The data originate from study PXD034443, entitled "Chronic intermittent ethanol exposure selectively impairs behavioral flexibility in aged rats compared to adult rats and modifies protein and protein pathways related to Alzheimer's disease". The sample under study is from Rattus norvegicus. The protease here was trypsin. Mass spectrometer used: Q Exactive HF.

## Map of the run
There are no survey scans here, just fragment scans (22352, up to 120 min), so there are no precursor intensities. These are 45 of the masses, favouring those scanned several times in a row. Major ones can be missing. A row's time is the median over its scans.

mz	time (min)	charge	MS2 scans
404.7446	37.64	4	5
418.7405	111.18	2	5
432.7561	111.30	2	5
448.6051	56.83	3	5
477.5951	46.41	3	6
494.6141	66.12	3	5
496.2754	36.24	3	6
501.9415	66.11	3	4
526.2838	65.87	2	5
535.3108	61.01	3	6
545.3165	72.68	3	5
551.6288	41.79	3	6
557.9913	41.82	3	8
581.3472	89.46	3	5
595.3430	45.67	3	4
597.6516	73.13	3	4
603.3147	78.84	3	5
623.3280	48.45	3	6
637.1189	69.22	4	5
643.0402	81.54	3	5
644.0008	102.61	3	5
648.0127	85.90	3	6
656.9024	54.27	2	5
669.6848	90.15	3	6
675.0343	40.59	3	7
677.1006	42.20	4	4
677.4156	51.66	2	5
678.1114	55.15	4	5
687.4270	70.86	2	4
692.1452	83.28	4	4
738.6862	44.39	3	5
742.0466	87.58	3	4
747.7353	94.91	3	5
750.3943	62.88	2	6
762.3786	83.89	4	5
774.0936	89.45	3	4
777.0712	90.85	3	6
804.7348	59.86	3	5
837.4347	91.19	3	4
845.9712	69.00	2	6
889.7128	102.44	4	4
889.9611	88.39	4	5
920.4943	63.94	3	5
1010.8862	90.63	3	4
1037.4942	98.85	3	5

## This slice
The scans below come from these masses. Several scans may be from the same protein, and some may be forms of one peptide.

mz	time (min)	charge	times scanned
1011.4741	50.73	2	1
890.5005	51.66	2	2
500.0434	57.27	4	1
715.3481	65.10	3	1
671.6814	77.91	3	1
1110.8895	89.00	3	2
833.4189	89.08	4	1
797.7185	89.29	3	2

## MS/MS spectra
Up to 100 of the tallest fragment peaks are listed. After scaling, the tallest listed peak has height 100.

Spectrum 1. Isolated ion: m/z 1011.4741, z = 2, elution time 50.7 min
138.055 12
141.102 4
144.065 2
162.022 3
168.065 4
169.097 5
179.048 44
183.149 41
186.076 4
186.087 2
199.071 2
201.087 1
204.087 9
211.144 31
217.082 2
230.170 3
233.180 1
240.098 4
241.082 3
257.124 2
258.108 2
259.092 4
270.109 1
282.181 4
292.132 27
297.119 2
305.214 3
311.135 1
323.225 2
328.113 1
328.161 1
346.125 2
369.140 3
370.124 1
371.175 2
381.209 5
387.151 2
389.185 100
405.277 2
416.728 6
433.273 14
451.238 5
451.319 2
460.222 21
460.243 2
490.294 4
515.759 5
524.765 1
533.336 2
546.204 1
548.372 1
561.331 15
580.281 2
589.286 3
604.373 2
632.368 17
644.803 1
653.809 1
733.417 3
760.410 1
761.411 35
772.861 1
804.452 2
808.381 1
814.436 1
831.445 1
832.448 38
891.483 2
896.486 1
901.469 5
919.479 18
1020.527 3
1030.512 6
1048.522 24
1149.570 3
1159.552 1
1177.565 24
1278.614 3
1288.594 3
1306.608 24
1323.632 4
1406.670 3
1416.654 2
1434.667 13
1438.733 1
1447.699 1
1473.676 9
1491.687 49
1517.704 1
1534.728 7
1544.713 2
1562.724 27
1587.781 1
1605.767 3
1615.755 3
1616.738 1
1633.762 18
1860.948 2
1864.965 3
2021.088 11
Labelled peaks: y1 +C[+57.0215] at 179.048, y2 +L at 292.132, y3 +P at 389.185, y4 +A at 460.222, b1 +[+304.2071]-Q at 433.273, b2 +G at 490.294, b3 +A at 561.331, b4 +A at 632.368, b5 +E at 761.411, b6 +A at 832.448, b7 +S at 919.479, b8 +E at 1048.522, b9 +E at 1177.565, b10 +E at 1306.608, b11 +Q at 1434.667, b12 +G at 1491.687, b13 +A at 1562.724, b14 +A at 1633.762, y3-18 at 371.175, b6-18 at 814.436, b7-18 at 901.469, b8-18 at 1030.512, b9-18 at 1159.552, b10-18 at 1288.594, b11-18 at 1416.654, b12-18 at 1473.676, b13-18 at 1544.713, b14-18 at 1615.755, b14-17 at 1616.738, a1 at 405.277, a3 at 533.336, a4 at 604.373, a5 at 733.417, a6 at 804.452, a7 at 891.483, a8 at 1020.527, a9 at 1149.570, a10 at 1278.614, a11 at 1406.670, a13 at 1534.728, a14 at 1605.767, internal AP-28 at 141.102, internal AP at 169.097, internal PL-28 at 183.149, internal QG at 186.087, internal SE-18 at 199.071, internal AE at 201.087, internal PL at 211.144, internal SE at 217.082, internal EQ-18 at 240.098, internal EE-18 at 241.082, internal QGA at 257.124, internal EQ at 258.108, internal EE at 259.092, internal APL at 282.181, internal SEE-18 at 328.113, internal QGAA at 328.161, internal SEE at 346.125, internal EEQ-18 at 369.140, internal EEQ at 387.151, intact tag at 305.214
Matches:
1) [+304.2071]-QGAAEASEEEQGAAPLC[+57.0215]: confident
From: Echinoderm microtubule-associated protein-like 4 (Eml4, A0A0G2K2Z0)

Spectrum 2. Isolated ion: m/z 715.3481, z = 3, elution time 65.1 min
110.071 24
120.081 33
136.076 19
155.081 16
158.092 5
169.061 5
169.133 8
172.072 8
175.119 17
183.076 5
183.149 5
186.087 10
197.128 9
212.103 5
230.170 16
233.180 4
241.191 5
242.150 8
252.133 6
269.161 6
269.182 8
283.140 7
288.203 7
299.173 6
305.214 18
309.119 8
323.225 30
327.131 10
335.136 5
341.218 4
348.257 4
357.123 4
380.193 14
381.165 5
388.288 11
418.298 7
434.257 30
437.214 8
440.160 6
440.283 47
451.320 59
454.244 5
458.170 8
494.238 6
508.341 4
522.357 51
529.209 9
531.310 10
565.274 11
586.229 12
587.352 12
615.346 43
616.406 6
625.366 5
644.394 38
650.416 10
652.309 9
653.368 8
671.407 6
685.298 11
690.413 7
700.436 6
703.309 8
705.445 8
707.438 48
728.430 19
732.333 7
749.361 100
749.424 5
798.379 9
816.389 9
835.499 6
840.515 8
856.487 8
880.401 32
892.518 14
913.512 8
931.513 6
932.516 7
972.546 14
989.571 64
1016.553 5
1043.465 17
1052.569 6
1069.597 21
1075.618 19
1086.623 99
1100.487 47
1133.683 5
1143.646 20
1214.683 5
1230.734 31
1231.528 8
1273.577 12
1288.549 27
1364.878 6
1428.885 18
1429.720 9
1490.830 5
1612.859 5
Labelled peaks: y1 +R at 175.119, y4 +SMT at 494.238, y5 +A at 565.274, y5^2+ at 283.140, y6 +S at 652.309, y7 +P at 749.361, y8 +M at 880.401, y9 +Y at 1043.465, y10 +G at 1100.487, y11 +M at 1231.528, y12 +G at 1288.549, b2 +[+304.2071]-YF at 615.346, b3 +L at 728.430, b4 +Q at 856.487, b5 +G at 913.512, y1-17 at 158.092, y7-17 at 732.333, a1 at 440.283, a2 at 587.352, a3 at 700.436, internal LQG at 299.173, immonium F at 120.081, immonium Y at 136.076, intact tag at 305.214
Matches:
1) [+304.2071]-YFLQGMGYMPSASMTR: confident
From: Isoform 4 of Protein NDRG4 (Ndrg4, Q9Z2L9-4) (or a close relative)

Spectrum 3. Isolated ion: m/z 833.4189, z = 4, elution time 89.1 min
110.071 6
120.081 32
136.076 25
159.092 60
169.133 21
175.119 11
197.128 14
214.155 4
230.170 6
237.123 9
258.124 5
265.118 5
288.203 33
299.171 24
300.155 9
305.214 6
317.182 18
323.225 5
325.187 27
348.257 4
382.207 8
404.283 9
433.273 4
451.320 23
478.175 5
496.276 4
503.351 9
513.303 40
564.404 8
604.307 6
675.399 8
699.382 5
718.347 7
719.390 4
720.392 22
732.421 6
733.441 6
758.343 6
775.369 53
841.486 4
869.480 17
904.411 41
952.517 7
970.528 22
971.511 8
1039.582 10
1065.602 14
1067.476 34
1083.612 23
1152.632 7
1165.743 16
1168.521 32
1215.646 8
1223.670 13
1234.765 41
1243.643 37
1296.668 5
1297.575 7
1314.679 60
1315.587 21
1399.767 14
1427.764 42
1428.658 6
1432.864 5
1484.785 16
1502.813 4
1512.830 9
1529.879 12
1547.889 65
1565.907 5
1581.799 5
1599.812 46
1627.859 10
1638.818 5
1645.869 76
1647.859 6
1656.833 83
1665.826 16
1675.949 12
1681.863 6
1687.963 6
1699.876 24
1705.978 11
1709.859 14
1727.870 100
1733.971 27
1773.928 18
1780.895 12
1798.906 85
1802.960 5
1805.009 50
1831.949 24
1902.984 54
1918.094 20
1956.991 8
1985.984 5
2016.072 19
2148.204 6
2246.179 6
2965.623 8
Labelled peaks: y1 +R at 175.119, y2 +I at 288.203, y5 +SND at 604.307, y6 +N at 718.347, y7 +G at 775.369, y8 +E at 904.411, y9 +Y at 1067.476, y10 +T at 1168.521, y11 +F at 1315.587, b1 +[+304.2071]-V at 404.283, b2 +V at 503.351, b4 +TE at 733.441, b5 +K[+304.2071] at 1165.743, b9 at 1645.869, b10 +W at 1831.949, b11 +A at 1902.984, b12 +L at 2016.072, y7-17 at 758.343, y11-18 at 1297.575, b6-98 at 1234.765, b8-98 at 1432.864, b8-18 at 1512.830, b9-98 at 1547.889, b9-18 at 1627.859, b10-98 at 1733.971, b11-98 at 1805.009, b12-98 at 1918.094, b14-18 at 2246.179, b14-98^2+ at 1083.612, parent^2+ at 1665.826, internal TY-28 at 237.123, internal WA at 258.124, internal TY at 265.118, immonium F at 120.081, immonium Y at 136.076, immonium W at 159.092, intact tag at 305.214
Matches:
1) [+304.2071]-VVTEK[+304.2071]S[+79.9663]PTDWALFTYEGNSNDIR: confident
From: Drebrin-like protein (Dbnl, Q9JHL4)

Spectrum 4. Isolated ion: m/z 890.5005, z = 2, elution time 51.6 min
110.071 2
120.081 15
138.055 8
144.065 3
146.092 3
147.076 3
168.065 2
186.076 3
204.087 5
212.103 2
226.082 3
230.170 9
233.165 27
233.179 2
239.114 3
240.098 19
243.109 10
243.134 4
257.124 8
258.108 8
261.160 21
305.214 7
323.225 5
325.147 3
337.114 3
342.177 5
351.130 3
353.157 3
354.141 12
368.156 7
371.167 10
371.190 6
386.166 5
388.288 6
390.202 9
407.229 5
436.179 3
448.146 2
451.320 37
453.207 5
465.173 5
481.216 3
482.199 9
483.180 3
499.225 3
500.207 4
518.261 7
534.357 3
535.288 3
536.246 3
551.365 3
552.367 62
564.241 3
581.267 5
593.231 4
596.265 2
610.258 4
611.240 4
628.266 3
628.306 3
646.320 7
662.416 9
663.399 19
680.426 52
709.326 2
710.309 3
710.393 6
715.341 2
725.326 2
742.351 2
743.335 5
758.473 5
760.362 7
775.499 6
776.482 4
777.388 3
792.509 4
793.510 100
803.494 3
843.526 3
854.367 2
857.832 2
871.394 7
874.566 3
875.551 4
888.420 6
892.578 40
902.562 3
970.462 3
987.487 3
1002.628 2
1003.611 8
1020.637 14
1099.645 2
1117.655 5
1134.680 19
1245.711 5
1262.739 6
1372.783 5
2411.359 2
Labelled peaks: y1 +K[+304.2071] at 451.320, y2 +T at 552.367, y3 +Q at 680.426, y4 +L at 793.510, y5 +V at 892.578, y6 +Q at 1020.637, y7 +N at 1134.680, y8 +Q at 1262.739, b2 +FL at 261.160, b3 +E at 390.202, b4 +Q at 518.261, b5 +Q at 646.320, b6 +N at 760.362, b7 +Q at 888.420, b8 +V at 987.487, y2-18 at 534.357, y3-18 at 662.416, y3-17 at 663.399, y4-18 at 775.499, y4-17 at 776.482, y5-18 at 874.566, y5-17 at 875.551, y6-18 at 1002.628, y6-17 at 1003.611, y7-17 at 1117.655, y8-17 at 1245.711, y9-18 at 1372.783, b5-18 at 628.306, b6-18 at 742.351, b6-17 at 743.335, b7-17 at 871.394, b8-17 at 970.462, a2 at 233.165, internal EQ-18 at 240.098, internal QN at 243.109, internal LE at 243.134, internal QQ at 257.124, internal EQ at 258.108, internal NQV at 342.177, internal EQQ-18 at 368.156, internal QQN at 371.167, internal LEQ at 371.190, internal EQQ at 386.166, internal QQNQ at 499.225, internal EQQN at 500.207, immonium F at 120.081, intact tag at 305.214
Matches:
1) FLEQQNQVLQTK[+304.2071]: confident
From: Keratin, type II cytoskeletal 1 (KRT1, P04264, Homo sapiens) (or a close relative), a common contaminant

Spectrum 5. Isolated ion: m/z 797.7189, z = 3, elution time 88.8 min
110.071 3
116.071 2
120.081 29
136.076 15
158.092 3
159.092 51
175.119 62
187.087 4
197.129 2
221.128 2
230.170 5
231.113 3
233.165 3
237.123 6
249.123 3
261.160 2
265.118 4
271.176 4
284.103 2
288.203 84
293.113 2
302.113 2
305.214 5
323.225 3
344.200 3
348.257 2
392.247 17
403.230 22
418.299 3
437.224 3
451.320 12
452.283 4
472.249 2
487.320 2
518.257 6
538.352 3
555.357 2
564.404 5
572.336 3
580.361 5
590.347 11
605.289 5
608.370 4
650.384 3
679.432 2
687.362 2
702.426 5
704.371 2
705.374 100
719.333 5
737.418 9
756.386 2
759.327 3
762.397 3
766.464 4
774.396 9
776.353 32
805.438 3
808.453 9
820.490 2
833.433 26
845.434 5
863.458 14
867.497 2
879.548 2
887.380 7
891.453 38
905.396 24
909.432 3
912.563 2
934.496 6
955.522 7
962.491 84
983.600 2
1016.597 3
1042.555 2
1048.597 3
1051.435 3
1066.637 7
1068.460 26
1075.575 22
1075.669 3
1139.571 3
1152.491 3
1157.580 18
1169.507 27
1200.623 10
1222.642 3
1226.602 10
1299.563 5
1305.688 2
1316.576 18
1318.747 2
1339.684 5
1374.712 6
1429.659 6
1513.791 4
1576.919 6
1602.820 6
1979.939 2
Labelled peaks: y1 +R at 175.119, y2 +I at 288.203, y3 +D at 403.230, y4 +N[+0.9840] at 518.257, y5 +S at 605.289, y6 +N at 719.333, y7 +G at 776.353, y8 +E at 905.396, y9 +Y at 1068.460, y10 +T at 1169.507, y11 +F at 1316.576, y12 +L at 1429.659, b1 +[+304.2071]-S at 392.247, b3 +PT at 590.347, b4 +D at 705.374, b5 +W at 891.453, b6 +A at 962.491, b7 +L at 1075.575, b8 +F at 1222.642, y1-17 at 158.092, y2-17 at 271.176, y7-17 at 759.327, y8-18 at 887.380, y9-17 at 1051.435, y10-17 at 1152.491, b3-18 at 572.336, b4-18 at 687.362, b9-18 at 1305.688, a5 at 863.458, a6 at 934.496, internal FT-28 at 221.128, internal FT-18 at 231.113, internal LF-28 at 233.165, internal TY-28 at 237.123, internal FT at 249.123, internal LF at 261.160, internal TY at 265.118, internal YE at 293.113, internal DW at 302.113, immonium F at 120.081, immonium Y at 136.076, immonium W at 159.092, intact tag at 305.214
Matches:
1) [+304.2071]-SPTDWALFTYEGNSN[+0.9840]DIR: confident
From: Drebrin-like protein (Dbnl, Q9JHL4)

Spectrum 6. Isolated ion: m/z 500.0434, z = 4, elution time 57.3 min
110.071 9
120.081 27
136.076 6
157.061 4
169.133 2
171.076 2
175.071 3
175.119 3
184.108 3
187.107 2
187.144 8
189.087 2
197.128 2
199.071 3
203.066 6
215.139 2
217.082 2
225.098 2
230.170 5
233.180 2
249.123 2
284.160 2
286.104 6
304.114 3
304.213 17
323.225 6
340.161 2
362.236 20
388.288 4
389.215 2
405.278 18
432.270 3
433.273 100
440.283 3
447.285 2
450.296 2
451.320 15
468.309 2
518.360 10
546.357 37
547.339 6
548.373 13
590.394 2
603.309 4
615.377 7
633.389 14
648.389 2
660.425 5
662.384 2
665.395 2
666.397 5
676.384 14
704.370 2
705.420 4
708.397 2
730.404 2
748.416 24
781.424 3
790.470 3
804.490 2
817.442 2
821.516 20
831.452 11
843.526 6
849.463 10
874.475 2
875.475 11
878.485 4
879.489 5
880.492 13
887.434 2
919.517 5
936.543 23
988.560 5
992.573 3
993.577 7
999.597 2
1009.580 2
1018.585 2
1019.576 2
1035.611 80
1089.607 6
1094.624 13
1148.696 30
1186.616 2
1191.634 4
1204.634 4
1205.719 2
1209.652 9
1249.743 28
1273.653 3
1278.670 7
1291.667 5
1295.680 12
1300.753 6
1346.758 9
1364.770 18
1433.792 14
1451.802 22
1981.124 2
Labelled peaks: y1 +K[+304.2071] at 451.320, y2^2+ +R at 304.213, y4 +VD at 821.516, y5 +D at 936.543, y6 +V at 1035.611, y7 +I at 1148.696, y8 +T at 1249.743, y9 +D at 1364.770, y10 +S at 1451.802, b1 +[+304.2071]-G at 362.236, b2 +A at 433.273, b3 +I at 546.357, b4 +S at 633.389, b5 +D at 748.416, b6 +T at 849.463, y2-17 at 590.394, y3-17 at 705.420, y4-17 at 804.490, y5-17 at 919.517, y6-17 at 1018.585, y9-18 at 1346.758, y10-18 at 1433.792, b4-18 at 615.377, b5-18 at 730.404, b6-18 at 831.452, a2 at 405.278, a3 at 518.360, internal SD-28 at 175.071, internal TI-28 at 187.144, internal DT-28 at 189.087, internal TI-18 at 197.128, internal DT-18 at 199.071, internal SD at 203.066, internal TI at 215.139, internal DT at 217.082, internal SDT-18 at 286.104, internal SDT at 304.114
Matches:
1) [+304.2071]-GAISDTIVDVDRK[+304.2071]: confident
From: Dehydrogenase/reductase SDR family member 7B (Dhrs7b, Q5RJY4)

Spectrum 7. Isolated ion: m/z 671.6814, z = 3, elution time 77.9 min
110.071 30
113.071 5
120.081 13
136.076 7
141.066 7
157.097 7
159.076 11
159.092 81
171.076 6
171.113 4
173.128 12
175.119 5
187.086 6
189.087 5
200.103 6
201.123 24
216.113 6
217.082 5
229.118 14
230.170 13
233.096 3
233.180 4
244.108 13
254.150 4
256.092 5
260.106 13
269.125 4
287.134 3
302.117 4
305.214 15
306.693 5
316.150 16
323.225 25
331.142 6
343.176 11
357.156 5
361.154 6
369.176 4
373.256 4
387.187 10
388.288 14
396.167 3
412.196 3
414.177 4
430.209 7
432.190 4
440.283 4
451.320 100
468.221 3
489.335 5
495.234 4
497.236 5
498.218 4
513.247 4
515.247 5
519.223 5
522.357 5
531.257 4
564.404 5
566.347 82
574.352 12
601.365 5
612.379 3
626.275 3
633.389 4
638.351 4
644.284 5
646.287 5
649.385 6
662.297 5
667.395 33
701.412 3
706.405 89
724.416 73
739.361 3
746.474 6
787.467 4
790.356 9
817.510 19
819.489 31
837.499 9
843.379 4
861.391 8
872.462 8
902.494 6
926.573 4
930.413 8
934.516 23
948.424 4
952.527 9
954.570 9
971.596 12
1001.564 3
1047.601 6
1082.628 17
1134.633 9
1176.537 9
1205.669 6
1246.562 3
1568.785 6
Labelled peaks: y1 +K[+304.2071] at 451.320, y2 +D at 566.347, y3 +T at 667.395, y4 +G at 724.416, y5 +L at 837.499, y6 +D at 952.527, b2 +VG at 157.097, b3 +W at 343.176, b4 +S at 430.209, b5 +T at 531.257, b6 +M at 662.297, b7 +Q at 790.356, b8 +A at 861.391, b9 +S at 948.424, b11 +LD at 1176.537, y3-18 at 649.385, y4-18 at 706.405, y5-18 at 819.489, y6-18 at 934.516, y7-18 at 1047.601, y8-18 at 1134.633, y9-18 at 1205.669, b4-18 at 412.196, b5-18 at 513.247, b6-18 at 644.284, b8-18 at 843.379, b9-18 at 930.413, internal AS-18 at 141.066, internal AS at 159.076, internal ST-18 at 171.076, internal LG at 171.113, internal SL-28 at 173.128, internal ST at 189.087, internal QA at 200.103, internal SL at 201.123, internal GW-28 at 216.113, internal TD at 217.082, internal LD at 229.118, internal TM at 233.096, internal GW at 244.108, internal MQ at 260.106, internal QAS-18 at 269.125, internal QAS at 287.134, internal SLD at 316.150, internal GWS at 331.142, internal TMQ at 361.154, internal ASLD at 387.187, internal GWST at 432.190, immonium W at 159.092, intact tag at 305.214
Matches:
1) VGWSTMQASLDLGTDK[+304.2071]: confident
From: ATP-dependent RNA helicase DDX1 (Ddx1, Q641Y8)

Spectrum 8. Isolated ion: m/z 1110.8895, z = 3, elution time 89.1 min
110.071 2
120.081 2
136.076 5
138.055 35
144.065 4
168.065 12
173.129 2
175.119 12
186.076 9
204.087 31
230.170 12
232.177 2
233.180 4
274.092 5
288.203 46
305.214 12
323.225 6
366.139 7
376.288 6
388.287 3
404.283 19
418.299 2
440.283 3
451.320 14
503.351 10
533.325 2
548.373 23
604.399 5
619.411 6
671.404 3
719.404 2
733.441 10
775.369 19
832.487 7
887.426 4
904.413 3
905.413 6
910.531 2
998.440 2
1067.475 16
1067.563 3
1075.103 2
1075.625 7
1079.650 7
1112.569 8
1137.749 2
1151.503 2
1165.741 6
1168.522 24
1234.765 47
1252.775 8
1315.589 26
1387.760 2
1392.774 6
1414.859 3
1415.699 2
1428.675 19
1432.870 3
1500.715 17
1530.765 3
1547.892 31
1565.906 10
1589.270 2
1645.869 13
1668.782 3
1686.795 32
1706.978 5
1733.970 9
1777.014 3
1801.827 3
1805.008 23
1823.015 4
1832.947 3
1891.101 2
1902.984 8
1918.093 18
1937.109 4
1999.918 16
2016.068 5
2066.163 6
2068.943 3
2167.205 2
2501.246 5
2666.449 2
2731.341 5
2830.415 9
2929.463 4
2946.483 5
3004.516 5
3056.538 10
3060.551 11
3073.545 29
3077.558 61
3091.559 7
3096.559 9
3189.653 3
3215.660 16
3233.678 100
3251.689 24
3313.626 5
Same neutral mass as scan 3, at another charge and at about the same time. The peaks in common include that scan's b12, y1, y2, y7, y8, y9, y10 and y11.
Labelled peaks: y1 +R at 175.119, y2 +I at 288.203, y7 at 775.369, y8 +E at 904.413, y9 +Y at 1067.475, y10 +T at 1168.522, y11 +F at 1315.589, y12 +L at 1428.675, b1 +[+304.2071]-V at 404.283, b2 +V at 503.351, b3 +T at 604.399, b4 +E at 733.441, b5 +K[+304.2071] at 1165.741, b9 at 1645.869, b11 +WA at 1902.984, b12 +L at 2016.068, y10-17 at 1151.503, b6-98 at 1234.765, b8-98 at 1432.870, b9-98 at 1547.892, b10-98 at 1733.970, b11-98 at 1805.008, b12-98 at 1918.093, a1 at 376.288, a5 at 1137.749, immonium F at 120.081, immonium Y at 136.076, intact tag at 305.214
Matches:
1) [+304.2071]-VVTEK[+304.2071]S[+79.9663]PTDWALFTYEGNSNDIR: possible
2) [+304.2071]-VVTEK[+304.2071]SPT[+79.9663]DWALFTYEGNSNDIR: possible
From: Drebrin-like protein (Dbnl, Q9JHL4)

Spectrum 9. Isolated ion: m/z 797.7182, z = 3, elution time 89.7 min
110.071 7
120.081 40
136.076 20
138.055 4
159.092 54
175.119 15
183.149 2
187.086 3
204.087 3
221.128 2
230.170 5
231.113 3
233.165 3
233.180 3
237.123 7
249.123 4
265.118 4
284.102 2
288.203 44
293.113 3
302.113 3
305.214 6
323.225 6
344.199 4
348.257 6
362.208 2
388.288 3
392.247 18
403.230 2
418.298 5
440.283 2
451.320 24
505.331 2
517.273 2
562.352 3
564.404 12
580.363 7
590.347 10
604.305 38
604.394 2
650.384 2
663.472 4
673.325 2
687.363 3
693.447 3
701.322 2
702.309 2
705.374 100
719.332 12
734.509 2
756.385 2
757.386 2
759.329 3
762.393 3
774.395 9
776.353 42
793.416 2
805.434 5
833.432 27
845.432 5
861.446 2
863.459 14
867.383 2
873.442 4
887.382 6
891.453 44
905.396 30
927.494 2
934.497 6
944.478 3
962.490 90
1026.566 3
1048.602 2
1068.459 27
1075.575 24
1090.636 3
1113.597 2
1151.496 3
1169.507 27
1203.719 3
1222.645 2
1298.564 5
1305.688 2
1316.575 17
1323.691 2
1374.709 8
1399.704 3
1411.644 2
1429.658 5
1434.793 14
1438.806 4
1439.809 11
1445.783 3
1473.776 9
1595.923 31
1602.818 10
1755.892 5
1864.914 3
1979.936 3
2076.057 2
The same precursor as scan 5. A modification may sit on another residue here, which would move the fragments between the two sites. Recurring here: scan 5's y3, y6, y7, y8, y9, y10, y11 and y12.
Labelled peaks: y1 +R at 175.119, y2 +I at 288.203, y3 +D at 403.230, y4 +N at 517.273, y5 +S at 604.305, y6 +N[+0.9840] at 719.332, y7 +G at 776.353, y8 +E at 905.396, y9 +Y at 1068.459, y10 +T at 1169.507, y11 +F at 1316.575, y12 +L at 1429.658, b1 +[+304.2071]-S at 392.247, b3 +PT at 590.347, b4 +D at 705.374, b5 +W at 891.453, b6 +A at 962.490, b7 +L at 1075.575, b8 +F at 1222.645, b9 +T at 1323.691, y6-18 at 701.322, y6-17 at 702.309, y7-17 at 759.329, y8-18 at 887.382, y10-18 at 1151.496, y11-18 at 1298.564, y12-18 at 1411.644, b4-18 at 687.363, b5-18 at 873.442, b6-18 at 944.478, b9-18 at 1305.688, a3 at 562.352, a5 at 863.459, a6 at 934.497, internal FT-28 at 221.128, internal FT-18 at 231.113, internal TY-28 at 237.123, internal FT at 249.123, internal TY at 265.118, internal YE at 293.113, internal DW at 302.113, internal LFT-18 at 344.199, internal LFT at 362.208, immonium F at 120.081, immonium Y at 136.076, immonium W at 159.092, intact tag at 305.214
Matches:
1) [+304.2071]-SPTDWALFTYEGN[+0.9840]SNDIR: confident
From: Drebrin-like protein (Dbnl, Q9JHL4)

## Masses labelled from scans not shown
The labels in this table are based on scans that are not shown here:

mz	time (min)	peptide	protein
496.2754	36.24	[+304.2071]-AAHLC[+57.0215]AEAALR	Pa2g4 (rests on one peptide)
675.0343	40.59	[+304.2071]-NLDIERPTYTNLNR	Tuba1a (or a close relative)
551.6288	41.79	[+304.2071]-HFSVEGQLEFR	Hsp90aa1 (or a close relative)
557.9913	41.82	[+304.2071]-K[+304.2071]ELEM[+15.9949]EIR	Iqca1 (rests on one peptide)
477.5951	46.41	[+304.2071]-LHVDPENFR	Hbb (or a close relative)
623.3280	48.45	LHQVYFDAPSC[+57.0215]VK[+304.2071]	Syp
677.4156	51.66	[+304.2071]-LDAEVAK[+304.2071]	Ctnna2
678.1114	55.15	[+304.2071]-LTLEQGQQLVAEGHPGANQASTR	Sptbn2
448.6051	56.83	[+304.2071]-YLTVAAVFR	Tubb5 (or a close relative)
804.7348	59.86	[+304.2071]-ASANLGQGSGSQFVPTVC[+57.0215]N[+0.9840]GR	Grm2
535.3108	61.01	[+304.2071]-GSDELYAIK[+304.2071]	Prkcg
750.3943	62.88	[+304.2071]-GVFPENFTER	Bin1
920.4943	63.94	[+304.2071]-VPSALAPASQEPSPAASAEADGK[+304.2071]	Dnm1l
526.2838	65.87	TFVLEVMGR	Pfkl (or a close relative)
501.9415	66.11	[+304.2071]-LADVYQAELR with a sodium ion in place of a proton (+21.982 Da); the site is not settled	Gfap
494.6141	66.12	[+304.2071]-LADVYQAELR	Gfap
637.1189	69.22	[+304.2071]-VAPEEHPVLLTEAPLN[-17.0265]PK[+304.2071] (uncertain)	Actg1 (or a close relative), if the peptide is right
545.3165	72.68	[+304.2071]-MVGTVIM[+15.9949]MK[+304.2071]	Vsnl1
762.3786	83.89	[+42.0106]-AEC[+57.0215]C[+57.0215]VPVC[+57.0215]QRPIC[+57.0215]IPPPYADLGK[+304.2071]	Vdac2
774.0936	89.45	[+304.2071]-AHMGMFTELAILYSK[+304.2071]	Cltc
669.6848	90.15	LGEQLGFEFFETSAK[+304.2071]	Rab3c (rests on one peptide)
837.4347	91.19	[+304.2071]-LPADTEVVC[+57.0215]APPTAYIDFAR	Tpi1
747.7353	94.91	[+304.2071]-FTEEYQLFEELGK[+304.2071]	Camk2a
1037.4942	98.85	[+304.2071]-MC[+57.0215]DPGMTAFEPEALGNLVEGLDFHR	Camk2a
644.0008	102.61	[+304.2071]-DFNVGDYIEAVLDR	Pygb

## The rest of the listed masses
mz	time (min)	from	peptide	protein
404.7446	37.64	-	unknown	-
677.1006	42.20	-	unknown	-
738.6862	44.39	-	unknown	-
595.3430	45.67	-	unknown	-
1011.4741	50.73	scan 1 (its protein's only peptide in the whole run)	[+304.2071]-QGAAEASEEEQGAAPLC[+57.0215]	Eml4 (rests on one peptide)
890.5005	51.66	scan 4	FLEQQNQVLQTK[+304.2071]	KRT1 of Homo sapiens (or a close relative), a contaminant
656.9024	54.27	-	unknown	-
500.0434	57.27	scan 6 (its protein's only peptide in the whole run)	[+304.2071]-GAISDTIVDVDRK[+304.2071]	Dhrs7b (rests on one peptide)
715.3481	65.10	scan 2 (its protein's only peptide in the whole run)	[+304.2071]-YFLQGMGYMPSASMTR	Ndrg4 (or a close relative) (rests on one peptide)
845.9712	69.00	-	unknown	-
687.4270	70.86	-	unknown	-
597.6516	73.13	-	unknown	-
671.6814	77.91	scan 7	VGWSTMQASLDLGTDK[+304.2071]	Ddx1
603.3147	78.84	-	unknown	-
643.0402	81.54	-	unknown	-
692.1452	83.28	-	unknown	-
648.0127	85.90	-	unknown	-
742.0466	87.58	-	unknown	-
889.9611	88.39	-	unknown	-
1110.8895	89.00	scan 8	[+304.2071]-VVTEK[+304.2071]S[+79.9663]PTDWALFTYEGNSNDIR (site uncertain)	Dbnl
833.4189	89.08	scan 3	[+304.2071]-VVTEK[+304.2071]S[+79.9663]PTDWALFTYEGNSNDIR	Dbnl
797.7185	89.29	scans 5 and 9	[+304.2071]-SPTDWALFTYEGNSN[+0.9840]DIR	Dbnl
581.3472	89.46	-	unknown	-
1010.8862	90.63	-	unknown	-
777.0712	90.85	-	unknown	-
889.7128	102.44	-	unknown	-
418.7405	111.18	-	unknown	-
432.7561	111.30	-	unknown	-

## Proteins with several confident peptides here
- Scans 3, 5, 8 and 9: 2 peptides of Drebrin-like protein (Dbnl, Q9JHL4). These scans cover residues 19-41 of its 436 residues.